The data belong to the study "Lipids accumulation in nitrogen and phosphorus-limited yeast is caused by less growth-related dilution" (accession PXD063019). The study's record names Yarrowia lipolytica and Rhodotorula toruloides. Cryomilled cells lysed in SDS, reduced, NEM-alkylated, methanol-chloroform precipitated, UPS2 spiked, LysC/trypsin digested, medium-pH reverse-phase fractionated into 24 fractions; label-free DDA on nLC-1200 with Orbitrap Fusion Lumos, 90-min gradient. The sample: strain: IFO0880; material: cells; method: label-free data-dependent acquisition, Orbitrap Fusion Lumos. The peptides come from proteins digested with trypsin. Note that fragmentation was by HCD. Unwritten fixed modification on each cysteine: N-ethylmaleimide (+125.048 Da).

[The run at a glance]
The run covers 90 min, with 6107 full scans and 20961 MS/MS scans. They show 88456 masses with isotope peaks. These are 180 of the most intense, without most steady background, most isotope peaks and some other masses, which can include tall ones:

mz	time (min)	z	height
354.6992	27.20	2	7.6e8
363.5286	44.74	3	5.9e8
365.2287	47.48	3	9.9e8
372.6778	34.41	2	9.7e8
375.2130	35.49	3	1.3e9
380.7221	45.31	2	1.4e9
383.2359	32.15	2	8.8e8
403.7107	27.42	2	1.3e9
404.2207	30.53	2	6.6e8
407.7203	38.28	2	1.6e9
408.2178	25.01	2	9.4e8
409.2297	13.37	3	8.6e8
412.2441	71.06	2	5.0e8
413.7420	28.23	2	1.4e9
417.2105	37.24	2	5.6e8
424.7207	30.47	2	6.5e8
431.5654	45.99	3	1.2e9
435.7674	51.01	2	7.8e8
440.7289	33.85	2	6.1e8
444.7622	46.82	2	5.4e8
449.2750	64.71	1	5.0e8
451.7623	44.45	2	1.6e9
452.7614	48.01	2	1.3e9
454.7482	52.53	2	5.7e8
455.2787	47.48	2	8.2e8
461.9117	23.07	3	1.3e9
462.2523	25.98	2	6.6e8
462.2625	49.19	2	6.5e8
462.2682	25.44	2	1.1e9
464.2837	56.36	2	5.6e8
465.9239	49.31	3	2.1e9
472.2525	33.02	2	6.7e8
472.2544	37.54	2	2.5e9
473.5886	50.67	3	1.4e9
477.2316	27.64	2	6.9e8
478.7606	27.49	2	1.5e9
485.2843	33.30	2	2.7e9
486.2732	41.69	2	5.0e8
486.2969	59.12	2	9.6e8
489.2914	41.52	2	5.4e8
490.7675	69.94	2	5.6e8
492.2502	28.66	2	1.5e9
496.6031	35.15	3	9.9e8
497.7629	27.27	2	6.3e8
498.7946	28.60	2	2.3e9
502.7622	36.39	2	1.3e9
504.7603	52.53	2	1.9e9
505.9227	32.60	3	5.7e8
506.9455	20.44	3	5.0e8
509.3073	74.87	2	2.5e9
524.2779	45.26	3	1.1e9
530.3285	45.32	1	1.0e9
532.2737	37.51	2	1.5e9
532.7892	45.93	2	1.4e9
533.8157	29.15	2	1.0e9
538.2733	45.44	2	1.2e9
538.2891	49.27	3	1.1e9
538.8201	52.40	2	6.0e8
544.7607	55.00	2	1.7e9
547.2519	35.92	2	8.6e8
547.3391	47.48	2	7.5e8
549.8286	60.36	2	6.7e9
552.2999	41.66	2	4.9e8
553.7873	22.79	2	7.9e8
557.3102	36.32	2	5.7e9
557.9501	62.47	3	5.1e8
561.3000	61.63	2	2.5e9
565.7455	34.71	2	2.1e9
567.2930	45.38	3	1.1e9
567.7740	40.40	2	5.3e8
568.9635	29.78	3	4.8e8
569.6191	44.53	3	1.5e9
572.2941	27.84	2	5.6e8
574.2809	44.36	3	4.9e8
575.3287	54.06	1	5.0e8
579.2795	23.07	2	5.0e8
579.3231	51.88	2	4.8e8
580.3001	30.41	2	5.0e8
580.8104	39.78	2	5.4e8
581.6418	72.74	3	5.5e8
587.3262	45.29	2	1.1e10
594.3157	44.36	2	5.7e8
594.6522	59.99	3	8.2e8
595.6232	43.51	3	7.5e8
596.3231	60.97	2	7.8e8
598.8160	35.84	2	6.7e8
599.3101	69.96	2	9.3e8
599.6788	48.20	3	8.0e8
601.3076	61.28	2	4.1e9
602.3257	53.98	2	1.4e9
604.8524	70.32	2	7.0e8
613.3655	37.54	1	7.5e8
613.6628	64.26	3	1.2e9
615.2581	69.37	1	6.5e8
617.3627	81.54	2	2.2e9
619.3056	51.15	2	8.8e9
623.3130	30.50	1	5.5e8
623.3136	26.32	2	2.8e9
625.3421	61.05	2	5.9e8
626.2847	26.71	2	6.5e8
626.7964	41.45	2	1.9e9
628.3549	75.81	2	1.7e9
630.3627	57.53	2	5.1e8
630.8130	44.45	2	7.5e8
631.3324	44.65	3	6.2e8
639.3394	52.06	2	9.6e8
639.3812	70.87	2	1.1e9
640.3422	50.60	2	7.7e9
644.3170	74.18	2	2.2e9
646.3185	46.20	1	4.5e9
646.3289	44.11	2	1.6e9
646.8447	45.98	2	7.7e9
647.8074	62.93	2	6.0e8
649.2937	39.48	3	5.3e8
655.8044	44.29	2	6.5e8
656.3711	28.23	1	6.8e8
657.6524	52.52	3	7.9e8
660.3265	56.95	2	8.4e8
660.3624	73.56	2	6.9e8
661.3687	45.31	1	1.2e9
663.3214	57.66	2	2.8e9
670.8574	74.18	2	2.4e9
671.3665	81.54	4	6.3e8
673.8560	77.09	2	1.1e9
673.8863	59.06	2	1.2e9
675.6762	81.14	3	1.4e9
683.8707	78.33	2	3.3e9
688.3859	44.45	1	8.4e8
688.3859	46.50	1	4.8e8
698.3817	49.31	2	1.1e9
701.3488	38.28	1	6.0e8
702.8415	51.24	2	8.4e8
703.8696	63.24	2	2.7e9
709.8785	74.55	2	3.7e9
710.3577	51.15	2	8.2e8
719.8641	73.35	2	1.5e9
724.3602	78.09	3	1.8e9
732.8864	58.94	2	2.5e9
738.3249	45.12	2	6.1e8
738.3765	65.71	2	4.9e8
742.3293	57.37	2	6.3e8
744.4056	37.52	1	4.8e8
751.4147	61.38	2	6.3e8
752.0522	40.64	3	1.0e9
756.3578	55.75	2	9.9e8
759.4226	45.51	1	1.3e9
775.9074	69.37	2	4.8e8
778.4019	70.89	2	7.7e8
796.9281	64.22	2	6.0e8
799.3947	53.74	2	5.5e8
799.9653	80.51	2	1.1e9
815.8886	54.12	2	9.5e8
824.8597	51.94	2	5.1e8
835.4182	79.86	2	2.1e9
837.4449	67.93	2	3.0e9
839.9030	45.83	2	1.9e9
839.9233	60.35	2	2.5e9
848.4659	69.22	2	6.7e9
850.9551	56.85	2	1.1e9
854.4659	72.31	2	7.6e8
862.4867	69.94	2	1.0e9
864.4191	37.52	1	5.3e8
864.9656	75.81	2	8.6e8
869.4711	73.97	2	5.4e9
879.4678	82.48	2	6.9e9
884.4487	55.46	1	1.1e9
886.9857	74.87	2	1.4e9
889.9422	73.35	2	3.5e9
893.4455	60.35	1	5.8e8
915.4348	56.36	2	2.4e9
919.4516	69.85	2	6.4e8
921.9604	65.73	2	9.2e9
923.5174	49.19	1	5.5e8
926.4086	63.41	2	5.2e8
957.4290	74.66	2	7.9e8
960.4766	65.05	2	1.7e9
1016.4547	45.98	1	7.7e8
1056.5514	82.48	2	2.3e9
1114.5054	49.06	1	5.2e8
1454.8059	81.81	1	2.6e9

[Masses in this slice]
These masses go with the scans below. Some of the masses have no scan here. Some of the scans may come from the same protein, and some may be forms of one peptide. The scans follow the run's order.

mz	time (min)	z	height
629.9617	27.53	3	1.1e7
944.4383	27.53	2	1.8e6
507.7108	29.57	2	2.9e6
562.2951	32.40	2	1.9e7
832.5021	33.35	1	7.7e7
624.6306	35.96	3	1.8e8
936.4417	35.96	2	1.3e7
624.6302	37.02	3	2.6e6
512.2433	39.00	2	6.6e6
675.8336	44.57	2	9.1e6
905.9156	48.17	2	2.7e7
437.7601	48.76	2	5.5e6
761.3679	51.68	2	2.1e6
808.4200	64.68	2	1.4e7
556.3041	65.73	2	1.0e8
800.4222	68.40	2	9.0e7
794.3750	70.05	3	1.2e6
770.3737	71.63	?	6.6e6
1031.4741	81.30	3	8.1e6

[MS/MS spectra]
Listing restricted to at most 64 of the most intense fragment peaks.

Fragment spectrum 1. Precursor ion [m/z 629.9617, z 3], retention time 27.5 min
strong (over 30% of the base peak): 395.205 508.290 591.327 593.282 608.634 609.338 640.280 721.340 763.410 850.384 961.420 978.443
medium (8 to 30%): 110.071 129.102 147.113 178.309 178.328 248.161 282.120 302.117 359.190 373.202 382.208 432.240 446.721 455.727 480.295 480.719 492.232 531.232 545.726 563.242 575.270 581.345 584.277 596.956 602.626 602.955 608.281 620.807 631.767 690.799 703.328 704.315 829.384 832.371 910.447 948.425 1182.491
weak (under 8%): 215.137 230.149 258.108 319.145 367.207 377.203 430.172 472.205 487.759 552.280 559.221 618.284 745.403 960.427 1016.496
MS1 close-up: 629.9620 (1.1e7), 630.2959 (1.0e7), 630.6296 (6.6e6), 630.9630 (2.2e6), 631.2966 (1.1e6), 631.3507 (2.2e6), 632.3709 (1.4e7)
Peptide matches:
- SGHLLTPGM[Oxidation]QEQTDETK (99%)
Source protein: Ribosome biogenesis protein RLP24 (AAT19DRAFT_13853, A0A2T0A9Z0)
Annotated peaks:
- immonium H, 110.071
- y1-H2O, 129.102
- y1, 147.113
- y2-H2O, 230.149
- y2, 248.161
- internal QE, 258.108
- b3, 282.120
- internal PGM[Oxidation], 302.117
- y3-H2O, 359.190
- a4, 367.207
- b8-H2O++, 373.202
- y3, 377.203
- b8++, 382.208
- b4, 395.205
- b9-H2O++, 446.721
- b9++, 455.727
- a5, 480.295
- y8-H2O++, 480.719
- y4, 492.232
- b5, 508.290
- internal PGM[Oxidation]QE, 559.221
- y9++, 563.242
- y5-H2O, 575.270
- a6, 581.345
- b11++, 584.277
- b6-H2O, 591.327
- y5, 593.282
- y11-CH4SO++, 608.281
- precursor-CH4SO+++, 608.634
- b6, 609.338
- y11-NH3++, 631.767
- y11++, 640.280
- y12++, 690.799
- y6-H2O, 703.328
- y6-NH3, 704.315
- y6, 721.340
- b8-H2O, 745.403
- b8, 763.410
- y7-H2O, 832.371
- y7, 850.384
- b9, 910.447
- y8-H2O, 960.427
- y8-NH3, 961.420
- y8, 978.443
- y10, 1182.491

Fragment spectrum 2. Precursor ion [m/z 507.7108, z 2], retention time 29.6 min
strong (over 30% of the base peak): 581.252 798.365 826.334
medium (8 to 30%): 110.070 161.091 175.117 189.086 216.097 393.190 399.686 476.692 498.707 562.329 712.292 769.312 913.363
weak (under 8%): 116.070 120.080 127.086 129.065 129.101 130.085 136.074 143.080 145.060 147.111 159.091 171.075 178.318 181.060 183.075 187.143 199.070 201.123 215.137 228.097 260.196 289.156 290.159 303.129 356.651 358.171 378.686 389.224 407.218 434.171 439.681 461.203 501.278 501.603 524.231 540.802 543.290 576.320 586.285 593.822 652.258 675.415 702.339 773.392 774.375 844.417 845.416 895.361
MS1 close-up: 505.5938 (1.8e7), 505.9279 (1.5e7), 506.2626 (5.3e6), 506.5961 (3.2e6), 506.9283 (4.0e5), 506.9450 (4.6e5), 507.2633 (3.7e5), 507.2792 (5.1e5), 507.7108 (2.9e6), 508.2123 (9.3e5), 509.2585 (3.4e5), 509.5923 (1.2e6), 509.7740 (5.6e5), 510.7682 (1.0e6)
Peptide matches:
- TSGGMGMSMR (99%)
Source protein: Ribosome biogenesis protein RLP24 (AAT19DRAFT_13853, A0A2T0A9Z0)
Annotated peaks:
- internal SG, 145.060
- a2, 161.091
- b2-H2O, 171.075
- y1, 175.117
- b2, 189.086
- b3-H2O, 228.097
- b4, 303.129
- y6++, 356.651
- y3, 393.190
- b5, 434.171
- precursor-H2O++, 498.707
- y4, 524.231
- y5, 581.252
- y6, 712.292
- y7, 769.312
- y8, 826.334
- y9-H2O, 895.361
- y9, 913.363

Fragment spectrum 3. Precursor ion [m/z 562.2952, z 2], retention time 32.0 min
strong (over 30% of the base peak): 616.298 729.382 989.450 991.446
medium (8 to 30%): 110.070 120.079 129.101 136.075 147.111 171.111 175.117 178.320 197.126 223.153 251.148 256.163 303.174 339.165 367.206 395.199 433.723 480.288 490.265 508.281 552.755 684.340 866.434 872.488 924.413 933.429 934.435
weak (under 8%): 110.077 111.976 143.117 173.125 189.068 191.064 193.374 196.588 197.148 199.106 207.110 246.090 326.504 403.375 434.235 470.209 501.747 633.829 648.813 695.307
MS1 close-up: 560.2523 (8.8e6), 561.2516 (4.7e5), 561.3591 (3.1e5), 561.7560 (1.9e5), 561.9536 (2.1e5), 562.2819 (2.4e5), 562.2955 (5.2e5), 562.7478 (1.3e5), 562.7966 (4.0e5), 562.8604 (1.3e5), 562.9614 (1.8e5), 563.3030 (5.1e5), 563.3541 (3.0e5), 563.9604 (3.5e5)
Peptide matches:
- SGIHLPSEQR (99%)
Source protein: mitochondrial intermediate peptidase (AAT19DRAFT_10738, A0A2S9ZZK0)
Annotated peaks:
- immonium H, 110.070
- y1, 175.117
- y2, 303.174
- a4, 367.206
- b4, 395.199
- y7++, 433.723
- a5, 480.288
- y8++, 490.265
- b5, 508.281
- y5, 616.298
- y6, 729.382
- y7, 866.434

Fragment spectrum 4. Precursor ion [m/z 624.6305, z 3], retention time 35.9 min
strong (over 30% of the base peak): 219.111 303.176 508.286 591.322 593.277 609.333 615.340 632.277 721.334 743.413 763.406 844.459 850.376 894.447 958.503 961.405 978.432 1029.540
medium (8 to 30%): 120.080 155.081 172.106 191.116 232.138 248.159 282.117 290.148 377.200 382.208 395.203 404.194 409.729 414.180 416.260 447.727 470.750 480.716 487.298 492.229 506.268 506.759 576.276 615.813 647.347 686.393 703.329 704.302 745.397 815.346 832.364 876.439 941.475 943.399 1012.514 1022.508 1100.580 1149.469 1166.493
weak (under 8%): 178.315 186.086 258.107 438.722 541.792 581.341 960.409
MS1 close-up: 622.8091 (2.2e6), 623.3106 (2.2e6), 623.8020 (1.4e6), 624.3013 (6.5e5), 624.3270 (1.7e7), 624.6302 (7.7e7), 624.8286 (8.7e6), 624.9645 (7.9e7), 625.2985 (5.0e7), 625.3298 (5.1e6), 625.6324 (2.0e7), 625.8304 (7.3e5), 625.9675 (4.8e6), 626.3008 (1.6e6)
Against scan 1, this peptide measures about 15.99 Da lighter. Recurring here: scan 1's b8++, y2, y3, y4, y5, y6, y7 and y8. Moved by the same mass, divided by the ion's charge: that scan's b9 to 894.447, b9++ to 447.727, b11++ to 576.276, y10 to 1166.493, y11++ to 632.277.
Peptide matches:
- SGHLLTPGMQEQTDETK (99%)
Source protein: Ribosome biogenesis protein RLP24 (AAT19DRAFT_13853, A0A2T0A9Z0)
Annotated peaks:
- internal PG, 155.081
- y2, 248.159
- internal QE, 258.107
- b3, 282.117
- y3, 377.200
- b8++, 382.208
- b4, 395.203
- internal PGMQ, 414.180
- b9-H2O++, 438.722
- b9++, 447.727
- y8-H2O++, 480.716
- y4, 492.229
- b5, 508.286
- b11++, 576.276
- a6, 581.341
- b6-H2O, 591.322
- y5, 593.277
- b6, 609.333
- y11++, 632.277
- y6-H2O, 703.329
- y6-NH3, 704.302
- y6, 721.334
- b8-H2O, 745.397
- b8, 763.406
- y7-H2O, 832.364
- y7, 850.376
- b9-H2O, 876.439
- b9, 894.447
- y8-NH3, 961.405
- y8, 978.432
- b10, 1022.508
- y10-NH3, 1149.469
- y10, 1166.493

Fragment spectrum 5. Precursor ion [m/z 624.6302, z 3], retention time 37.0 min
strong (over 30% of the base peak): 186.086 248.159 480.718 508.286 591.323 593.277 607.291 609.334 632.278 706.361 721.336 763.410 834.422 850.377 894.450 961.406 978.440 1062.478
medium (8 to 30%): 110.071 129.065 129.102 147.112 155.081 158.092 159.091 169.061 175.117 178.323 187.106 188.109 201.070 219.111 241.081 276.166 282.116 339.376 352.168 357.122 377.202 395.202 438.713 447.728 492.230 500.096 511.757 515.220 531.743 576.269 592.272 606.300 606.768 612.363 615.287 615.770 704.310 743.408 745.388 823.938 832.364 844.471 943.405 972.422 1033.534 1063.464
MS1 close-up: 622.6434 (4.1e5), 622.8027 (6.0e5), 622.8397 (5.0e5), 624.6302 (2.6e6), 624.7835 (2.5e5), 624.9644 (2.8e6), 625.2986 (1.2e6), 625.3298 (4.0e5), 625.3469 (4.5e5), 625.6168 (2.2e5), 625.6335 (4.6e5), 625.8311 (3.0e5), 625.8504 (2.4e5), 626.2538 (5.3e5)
Same precursor as scan 4. The peaks in common include that scan's y2, y3, y4, y5, y6, y7, y8 and y11++.
Peptide matches:
- SGHLLTPGMQEQTDETK (99%)
Source protein: Ribosome biogenesis protein RLP24 (AAT19DRAFT_13853, A0A2T0A9Z0)
Annotated peaks:
- immonium H, 110.071
- y1-H2O, 129.102
- y1, 147.112
- internal PG, 155.081
- y2, 248.159
- b3, 282.116
- y6-H2O++, 352.168
- y3, 377.202
- b4, 395.202
- b9++, 447.728
- y8-H2O++, 480.718
- y4, 492.230
- b5, 508.286
- b10++, 511.757
- b6-H2O, 591.323
- y5, 593.277
- b6, 609.334
- y11++, 632.278
- y6-NH3, 704.310
- y6, 721.336
- b8-H2O, 745.388
- b8, 763.410
- y7-H2O, 832.364
- y7, 850.377
- b9, 894.450
- y8-NH3, 961.406
- y8, 978.440

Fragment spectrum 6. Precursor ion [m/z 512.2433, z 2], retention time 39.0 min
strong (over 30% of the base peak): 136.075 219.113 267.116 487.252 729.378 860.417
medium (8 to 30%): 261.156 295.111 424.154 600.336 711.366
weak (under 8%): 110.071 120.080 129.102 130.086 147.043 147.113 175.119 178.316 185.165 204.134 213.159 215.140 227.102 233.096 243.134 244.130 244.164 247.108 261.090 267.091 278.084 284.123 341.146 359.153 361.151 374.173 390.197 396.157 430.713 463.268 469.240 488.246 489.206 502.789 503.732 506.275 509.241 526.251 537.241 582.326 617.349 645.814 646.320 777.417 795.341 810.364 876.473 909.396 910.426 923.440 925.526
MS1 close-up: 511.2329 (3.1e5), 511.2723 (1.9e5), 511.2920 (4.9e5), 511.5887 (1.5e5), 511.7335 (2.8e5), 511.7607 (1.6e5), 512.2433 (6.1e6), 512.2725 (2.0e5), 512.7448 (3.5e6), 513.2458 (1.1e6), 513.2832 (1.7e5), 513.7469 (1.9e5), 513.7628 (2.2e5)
Peptide matches:
- YMELPQ[Deamidated]GGK (99%)
Source protein: Glutamine synthetase (RHTO0S_13e04434g, A0A061BC96)
Annotated peaks:
- y1-H2O, 129.102
- y1-NH3, 130.086
- immonium Y, 136.075
- y1, 147.113
- y2, 204.134
- internal EL-CO, 215.140
- internal PQ[Deamidated], 227.102
- internal ME-CO, 233.096
- internal EL, 243.134
- y5++, 244.130
- internal ME, 261.090
- y3, 261.156
- a2, 267.116
- internal PQ[Deamidated]G, 284.123
- b2, 295.111
- internal PQ[Deamidated]GG, 341.146
- internal MEL, 374.173
- y4, 390.197
- a3, 396.157
- b3, 424.154
- y8++, 430.713
- y5, 487.252
- precursor-NH3++, 503.732
- a4, 509.241
- b4, 537.241
- y6, 600.336
- y7-H2O, 711.366
- y7, 729.378
- y8, 860.417

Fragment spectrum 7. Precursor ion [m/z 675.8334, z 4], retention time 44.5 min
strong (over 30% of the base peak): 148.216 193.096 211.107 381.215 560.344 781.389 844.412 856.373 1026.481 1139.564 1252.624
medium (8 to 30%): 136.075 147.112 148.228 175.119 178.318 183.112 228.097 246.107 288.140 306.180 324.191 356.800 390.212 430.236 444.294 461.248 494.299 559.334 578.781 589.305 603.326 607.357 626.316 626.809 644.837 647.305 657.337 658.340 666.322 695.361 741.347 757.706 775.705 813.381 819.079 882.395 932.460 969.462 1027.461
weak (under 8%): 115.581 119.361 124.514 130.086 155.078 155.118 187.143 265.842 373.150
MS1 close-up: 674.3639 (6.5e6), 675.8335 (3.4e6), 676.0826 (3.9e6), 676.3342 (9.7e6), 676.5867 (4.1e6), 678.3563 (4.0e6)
Peptide matches: unassigned

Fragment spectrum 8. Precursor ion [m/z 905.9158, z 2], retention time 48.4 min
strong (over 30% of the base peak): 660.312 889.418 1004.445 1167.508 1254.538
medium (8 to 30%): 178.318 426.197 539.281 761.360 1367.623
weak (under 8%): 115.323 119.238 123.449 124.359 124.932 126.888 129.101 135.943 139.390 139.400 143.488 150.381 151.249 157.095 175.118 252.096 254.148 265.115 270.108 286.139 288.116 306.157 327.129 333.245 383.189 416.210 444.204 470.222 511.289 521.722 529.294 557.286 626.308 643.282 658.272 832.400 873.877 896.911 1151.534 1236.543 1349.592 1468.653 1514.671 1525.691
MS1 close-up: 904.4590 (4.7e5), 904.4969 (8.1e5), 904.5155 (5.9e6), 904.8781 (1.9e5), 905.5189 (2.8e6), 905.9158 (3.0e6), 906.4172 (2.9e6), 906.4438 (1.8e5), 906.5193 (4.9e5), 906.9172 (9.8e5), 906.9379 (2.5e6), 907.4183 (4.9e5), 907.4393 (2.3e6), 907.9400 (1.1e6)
Peptide matches:
- GVEGTISYDGATPQEMR (99%)
Source protein: ABC-2 type transporter-domain containing protein (AAT19DRAFT_14911, A0A2T0A989)
Annotated peaks:
- a2, 129.101
- b2, 157.095
- y1, 175.118
- internal EGT-H2O, 270.108
- b3, 286.139
- internal EGT, 288.116
- y2, 306.157
- a5, 416.210
- b5-H2O, 426.197
- b5, 444.204
- a6, 529.294
- b6-H2O, 539.281
- b6, 557.286
- b7-H2O, 626.308
- y5-NH3, 643.282
- y5, 660.312
- y6, 761.360
- y7, 832.400
- y8, 889.418
- precursor-H2O++, 896.911
- y9, 1004.445
- y10, 1167.508
- y11, 1254.538
- y12, 1367.623
- y14, 1525.691

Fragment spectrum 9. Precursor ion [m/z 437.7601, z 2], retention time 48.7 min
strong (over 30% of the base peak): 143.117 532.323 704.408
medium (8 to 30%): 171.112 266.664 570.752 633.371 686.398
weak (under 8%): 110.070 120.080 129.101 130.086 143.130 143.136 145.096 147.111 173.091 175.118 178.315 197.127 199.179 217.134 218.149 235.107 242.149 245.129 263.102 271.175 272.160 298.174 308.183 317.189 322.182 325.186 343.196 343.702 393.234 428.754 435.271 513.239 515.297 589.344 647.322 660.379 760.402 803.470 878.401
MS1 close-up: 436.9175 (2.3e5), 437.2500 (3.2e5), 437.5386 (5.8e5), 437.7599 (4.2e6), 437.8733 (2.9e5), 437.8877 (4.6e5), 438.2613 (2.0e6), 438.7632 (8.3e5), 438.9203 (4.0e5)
Peptide matches:
- AVATPFIR (99%)
Source protein: mitochondrial intermediate peptidase (AAT19DRAFT_10738, A0A2S9ZZK0)
Annotated peaks:
- immonium F, 120.080
- a2, 143.117
- internal AT-CO, 145.096
- b2, 171.112
- internal AT, 173.091
- y1, 175.118
- internal PF-CO, 217.134
- b3, 242.149
- internal PF, 245.129
- y4++, 266.664
- y2-NH3, 271.175
- internal VAT, 272.160
- y5-H2O++, 308.183
- y5++, 317.189
- b4-H2O, 325.186
- b4, 343.196
- y6-H2O++, 343.702
- y7-H2O++, 393.234
- precursor-H2O++, 428.754
- y3, 435.271
- y4-NH3, 515.297
- y4, 532.323
- y5, 633.371
- y6-H2O, 686.398
- y6, 704.408
- y7, 803.470

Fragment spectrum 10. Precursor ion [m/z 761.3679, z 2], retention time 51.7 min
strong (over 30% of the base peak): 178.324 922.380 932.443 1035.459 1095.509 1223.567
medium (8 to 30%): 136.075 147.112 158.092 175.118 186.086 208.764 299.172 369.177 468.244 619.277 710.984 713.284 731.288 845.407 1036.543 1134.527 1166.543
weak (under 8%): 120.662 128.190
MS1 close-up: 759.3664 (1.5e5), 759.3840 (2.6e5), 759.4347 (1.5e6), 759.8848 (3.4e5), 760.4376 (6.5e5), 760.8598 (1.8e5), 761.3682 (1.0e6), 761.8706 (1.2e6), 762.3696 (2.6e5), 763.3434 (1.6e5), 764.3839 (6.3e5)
Peptide matches:
- NAIGAYSGSYSIYR (99%)
Source protein: BY PROTMAP: gi|472585556|gb|EMS23107.1| GTP cyclohydrolase II [Rhodosporidium toruloides NP11] (FGENESH: predicted gene_14.48, A0A0K3CPL1)
Annotated peaks:
- immonium Y, 136.075
- a2, 158.092
- y1, 175.118
- b2, 186.086
- b3, 299.172
- y7, 845.407
- y8, 932.443
- y9, 1095.509
- y10, 1166.543
- y11, 1223.567

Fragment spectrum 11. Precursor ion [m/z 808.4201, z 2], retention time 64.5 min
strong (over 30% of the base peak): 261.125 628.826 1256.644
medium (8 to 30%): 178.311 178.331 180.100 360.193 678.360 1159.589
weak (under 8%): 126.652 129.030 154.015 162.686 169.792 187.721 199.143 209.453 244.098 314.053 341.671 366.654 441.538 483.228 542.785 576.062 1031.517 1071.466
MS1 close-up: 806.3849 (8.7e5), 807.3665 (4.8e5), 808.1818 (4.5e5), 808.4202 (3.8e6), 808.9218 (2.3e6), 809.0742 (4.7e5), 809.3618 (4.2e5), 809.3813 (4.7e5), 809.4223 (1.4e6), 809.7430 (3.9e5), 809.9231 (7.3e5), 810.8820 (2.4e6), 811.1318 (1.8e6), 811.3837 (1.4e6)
Peptide matches:
- LM[Oxidation]VPGAGDANTLLAEK (90%)
Source protein: TLC domain-containing protein (FGENESH: predicted gene_17.9, A0A0K3CS20)
Annotated peaks:
- b2, 261.125
- b3, 360.193
- y11-H2O++, 542.785
- y13++, 628.826
- y14++, 678.360
- y12, 1159.589
- y13, 1256.644

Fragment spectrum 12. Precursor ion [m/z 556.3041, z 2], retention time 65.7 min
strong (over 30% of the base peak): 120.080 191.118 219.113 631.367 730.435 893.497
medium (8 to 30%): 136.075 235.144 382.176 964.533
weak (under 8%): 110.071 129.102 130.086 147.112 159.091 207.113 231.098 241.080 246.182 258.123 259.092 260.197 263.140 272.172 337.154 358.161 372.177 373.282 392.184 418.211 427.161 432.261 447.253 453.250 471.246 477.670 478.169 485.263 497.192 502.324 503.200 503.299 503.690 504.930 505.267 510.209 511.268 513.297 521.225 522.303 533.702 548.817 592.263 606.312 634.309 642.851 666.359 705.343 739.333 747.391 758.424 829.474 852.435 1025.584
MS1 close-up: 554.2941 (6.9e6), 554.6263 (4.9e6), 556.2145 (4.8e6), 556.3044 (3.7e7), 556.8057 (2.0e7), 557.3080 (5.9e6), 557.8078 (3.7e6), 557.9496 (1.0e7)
Peptide matches:
- FAYVEEIIK (99%)
Source protein: ABC-2 type transporter-domain containing protein (AAT19DRAFT_14911, A0A2T0A989)
Annotated peaks:
- immonium F, 120.080
- y1-H2O, 129.102
- y1-NH3, 130.086
- immonium Y, 136.075
- y1, 147.112
- a2, 191.118
- b2, 219.113
- internal EE-CO, 231.098
- internal YV-CO, 235.144
- internal EE-H2O, 241.080
- internal EE, 259.092
- y2, 260.197
- internal YV, 263.140
- internal VEE, 358.161
- internal EEI, 372.177
- y3, 373.282
- b3, 382.176
- internal YVE, 392.184
- y7++, 447.253
- internal VEEI, 471.246
- internal EEII, 485.263
- y4, 502.324
- internal YVEE, 521.225
- y5, 631.367
- y6, 730.435
- b6, 739.333
- y7, 893.497
- y8, 964.533

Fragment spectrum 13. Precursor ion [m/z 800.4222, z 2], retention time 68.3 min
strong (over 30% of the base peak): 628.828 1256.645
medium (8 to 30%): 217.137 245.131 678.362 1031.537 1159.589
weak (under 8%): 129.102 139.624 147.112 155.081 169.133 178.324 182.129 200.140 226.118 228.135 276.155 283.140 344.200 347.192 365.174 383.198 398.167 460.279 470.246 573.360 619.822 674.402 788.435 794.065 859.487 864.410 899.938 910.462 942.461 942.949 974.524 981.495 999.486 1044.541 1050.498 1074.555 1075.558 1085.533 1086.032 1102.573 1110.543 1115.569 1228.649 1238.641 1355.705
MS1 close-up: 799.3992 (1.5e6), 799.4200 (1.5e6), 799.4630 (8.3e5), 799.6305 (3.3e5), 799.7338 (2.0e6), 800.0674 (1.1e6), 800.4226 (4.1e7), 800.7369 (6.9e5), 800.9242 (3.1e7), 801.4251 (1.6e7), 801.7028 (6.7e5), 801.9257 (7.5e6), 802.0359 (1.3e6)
Relative to scan 11, this peptide measures about 16.00 Da lighter. The peaks in common include scan 11's y12, y13, y13++ and y14++. Shifted by that mass: scan 11's b2 to 245.131, b3 to 344.200.
Peptide matches:
- LMVPGAGDANTLLAEK (99%)
Source protein: TLC domain-containing protein (FGENESH: predicted gene_17.9, A0A0K3CS20)
Annotated peaks:
- y1-H2O, 129.102
- y1, 147.112
- internal PG, 155.081
- a2, 217.137
- internal PGA, 226.118
- b2, 245.131
- y2, 276.155
- internal PGAG, 283.140
- b3, 344.200
- y3, 347.192
- internal PGAGD, 398.167
- y4, 460.279
- y5, 573.360
- y13-H2O++, 619.822
- y13++, 628.828
- y6, 674.402
- y14++, 678.362
- y8, 859.487
- y10, 1031.537
- y11, 1102.573
- y12, 1159.589
- y13-H2O, 1238.641
- y13, 1256.645
- y14, 1355.705

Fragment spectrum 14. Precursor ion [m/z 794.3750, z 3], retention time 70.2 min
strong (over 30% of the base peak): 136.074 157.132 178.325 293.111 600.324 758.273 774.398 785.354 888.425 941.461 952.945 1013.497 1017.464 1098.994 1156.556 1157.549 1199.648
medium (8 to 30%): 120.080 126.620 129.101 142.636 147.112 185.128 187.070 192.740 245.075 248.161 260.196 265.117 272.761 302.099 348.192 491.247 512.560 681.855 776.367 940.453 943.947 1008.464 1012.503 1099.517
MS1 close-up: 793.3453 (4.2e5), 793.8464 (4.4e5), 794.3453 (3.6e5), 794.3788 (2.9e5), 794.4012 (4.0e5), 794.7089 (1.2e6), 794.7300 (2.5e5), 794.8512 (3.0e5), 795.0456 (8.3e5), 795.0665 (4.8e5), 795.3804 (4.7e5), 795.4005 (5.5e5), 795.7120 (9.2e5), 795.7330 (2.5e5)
Peptide matches:
- ALYEECGGAYPELMTRPDLK (90%)
Source protein: BY PROTMAP: gi|472585556|gb|EMS23107.1| GTP cyclohydrolase II [Rhodosporidium toruloides NP11] (FGENESH: predicted gene_14.48, A0A0K3CPL1)
Annotated peaks:
- y1-H2O, 129.101
- immonium Y, 136.074
- y1, 147.112
- a2, 157.132
- b2, 185.128
- y2, 260.196
- internal YE-CO, 265.117
- internal YE, 293.111
- b3, 348.192
- y10++, 600.324
- y11++, 681.855
- y14++, 774.398
- y15++, 888.425
- y16-H2O++, 943.947
- y16++, 952.945
- y17-H2O++, 1008.464
- y17++, 1017.464
- y18++, 1098.994
- y10, 1199.648

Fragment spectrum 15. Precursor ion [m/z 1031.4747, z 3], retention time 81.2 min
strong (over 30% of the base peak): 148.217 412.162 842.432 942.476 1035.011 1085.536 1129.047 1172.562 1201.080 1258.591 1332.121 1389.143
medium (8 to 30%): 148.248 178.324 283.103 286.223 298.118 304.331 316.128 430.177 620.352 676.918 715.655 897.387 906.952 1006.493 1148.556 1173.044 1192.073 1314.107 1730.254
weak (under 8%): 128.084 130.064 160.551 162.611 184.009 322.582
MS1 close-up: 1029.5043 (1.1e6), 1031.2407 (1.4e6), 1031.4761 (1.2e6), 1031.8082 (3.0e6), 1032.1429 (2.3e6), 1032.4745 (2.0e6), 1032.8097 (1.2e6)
Peptide matches:
- EWNFDGSSTGQAEGANSDVFLRPAAYFR (90%)
Source protein: Glutamine synthetase (RHTO0S_13e04434g, A0A061BC96)
Annotated peaks:
- b2-H2O, 298.118
- b2, 316.128
- b3-H2O, 412.162
- b3, 430.177
- y10++, 620.352
- y15++, 842.432
- y16++, 906.952
- y17++, 942.476
- y18++, 1006.493
- y19++, 1035.011
- y20++, 1085.536
- y21++, 1129.047
- y22++, 1172.562
- y23-H2O++, 1192.073
- y23++, 1201.080
- y24++, 1258.591
- y25++, 1332.121
- y26++, 1389.143

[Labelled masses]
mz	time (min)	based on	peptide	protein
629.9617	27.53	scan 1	SGHLLTPGM[Oxidation]QEQTDETK	Ribosome biogenesis protein RLP24 (A0A2T0A9Z0)
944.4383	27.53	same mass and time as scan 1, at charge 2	SGHLLTPGM[Oxidation]QEQTDETK	Ribosome biogenesis protein RLP24 (A0A2T0A9Z0)
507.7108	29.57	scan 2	TSGGMGMSMR	Ribosome biogenesis protein RLP24 (A0A2T0A9Z0)
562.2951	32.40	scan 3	SGIHLPSEQR	mitochondrial intermediate peptidase (A0A2S9ZZK0)
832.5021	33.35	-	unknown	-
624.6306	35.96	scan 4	SGHLLTPGMQEQTDETK	Ribosome biogenesis protein RLP24 (A0A2T0A9Z0)
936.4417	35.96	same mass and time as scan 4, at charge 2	SGHLLTPGMQEQTDETK	Ribosome biogenesis protein RLP24 (A0A2T0A9Z0)
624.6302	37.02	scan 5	SGHLLTPGMQEQTDETK	Ribosome biogenesis protein RLP24 (A0A2T0A9Z0)
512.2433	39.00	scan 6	YMELPQ[Deamidated]GGK	Glutamine synthetase (A0A061BC96)
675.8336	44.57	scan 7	unknown	-
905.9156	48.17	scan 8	GVEGTISYDGATPQEMR	ABC-2 type transporter-domain containing protein (A0A2T0A989)
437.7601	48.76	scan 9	AVATPFIR	mitochondrial intermediate peptidase (A0A2S9ZZK0)
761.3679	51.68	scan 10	NAIGAYSGSYSIYR	BY PROTMAP: gi|472585556|gb|EMS23107.1| GTP cyclohydrolase II [Rhodosporidium toruloides NP11] (A0A0K3CPL1)
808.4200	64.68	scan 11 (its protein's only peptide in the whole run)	LM[Oxidation]VPGAGDANTLLAEK	TLC domain-containing protein (A0A0K3CS20) (rests on one peptide)
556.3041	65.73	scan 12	FAYVEEIIK	ABC-2 type transporter-domain containing protein (A0A2T0A989)
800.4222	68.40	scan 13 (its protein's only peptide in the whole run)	LMVPGAGDANTLLAEK	TLC domain-containing protein (A0A0K3CS20) (rests on one peptide)
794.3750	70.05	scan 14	ALYEECGGAYPELMTRPDLK	BY PROTMAP: gi|472585556|gb|EMS23107.1| GTP cyclohydrolase II [Rhodosporidium toruloides NP11] (A0A0K3CPL1)
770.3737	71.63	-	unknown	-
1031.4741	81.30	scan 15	EWNFDGSSTGQAEGANSDVFLRPAAYFR	Glutamine synthetase (A0A061BC96)

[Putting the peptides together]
- Scans 1, 2, 4 and 5: 2 peptides of Ribosome biogenesis protein RLP24 (AAT19DRAFT_13853, A0A2T0A9Z0). These scans cover residues 111-127 and 225-234 of its 235 residues.
- Scans 3 and 9: 2 peptides of mitochondrial intermediate peptidase (AAT19DRAFT_10738, A0A2S9ZZK0). These scans cover residues 227-234 and 239-248 of its 833 residues.
- Scans 6 and 15: 2 peptides of Glutamine synthetase (RHTO0S_13e04434g, A0A061BC96). These scans cover residues 19-27 and 60-87 of its 360 residues.
- Scans 8 and 12: 2 peptides of ABC-2 type transporter-domain containing protein (AAT19DRAFT_14911, A0A2T0A989). These scans cover residues 274-290 and 1032-1040 of its 1590 residues.
- Scans 10 and 14: 2 peptides of BY PROTMAP: gi|472585556|gb|EMS23107.1| GTP cyclohydrolase II [Rhodosporidium toruloides NP11] (FGENESH: predicted gene_14.48, A0A0K3CPL1). These scans cover residues 151-164 and 331-350 of its 554 residues.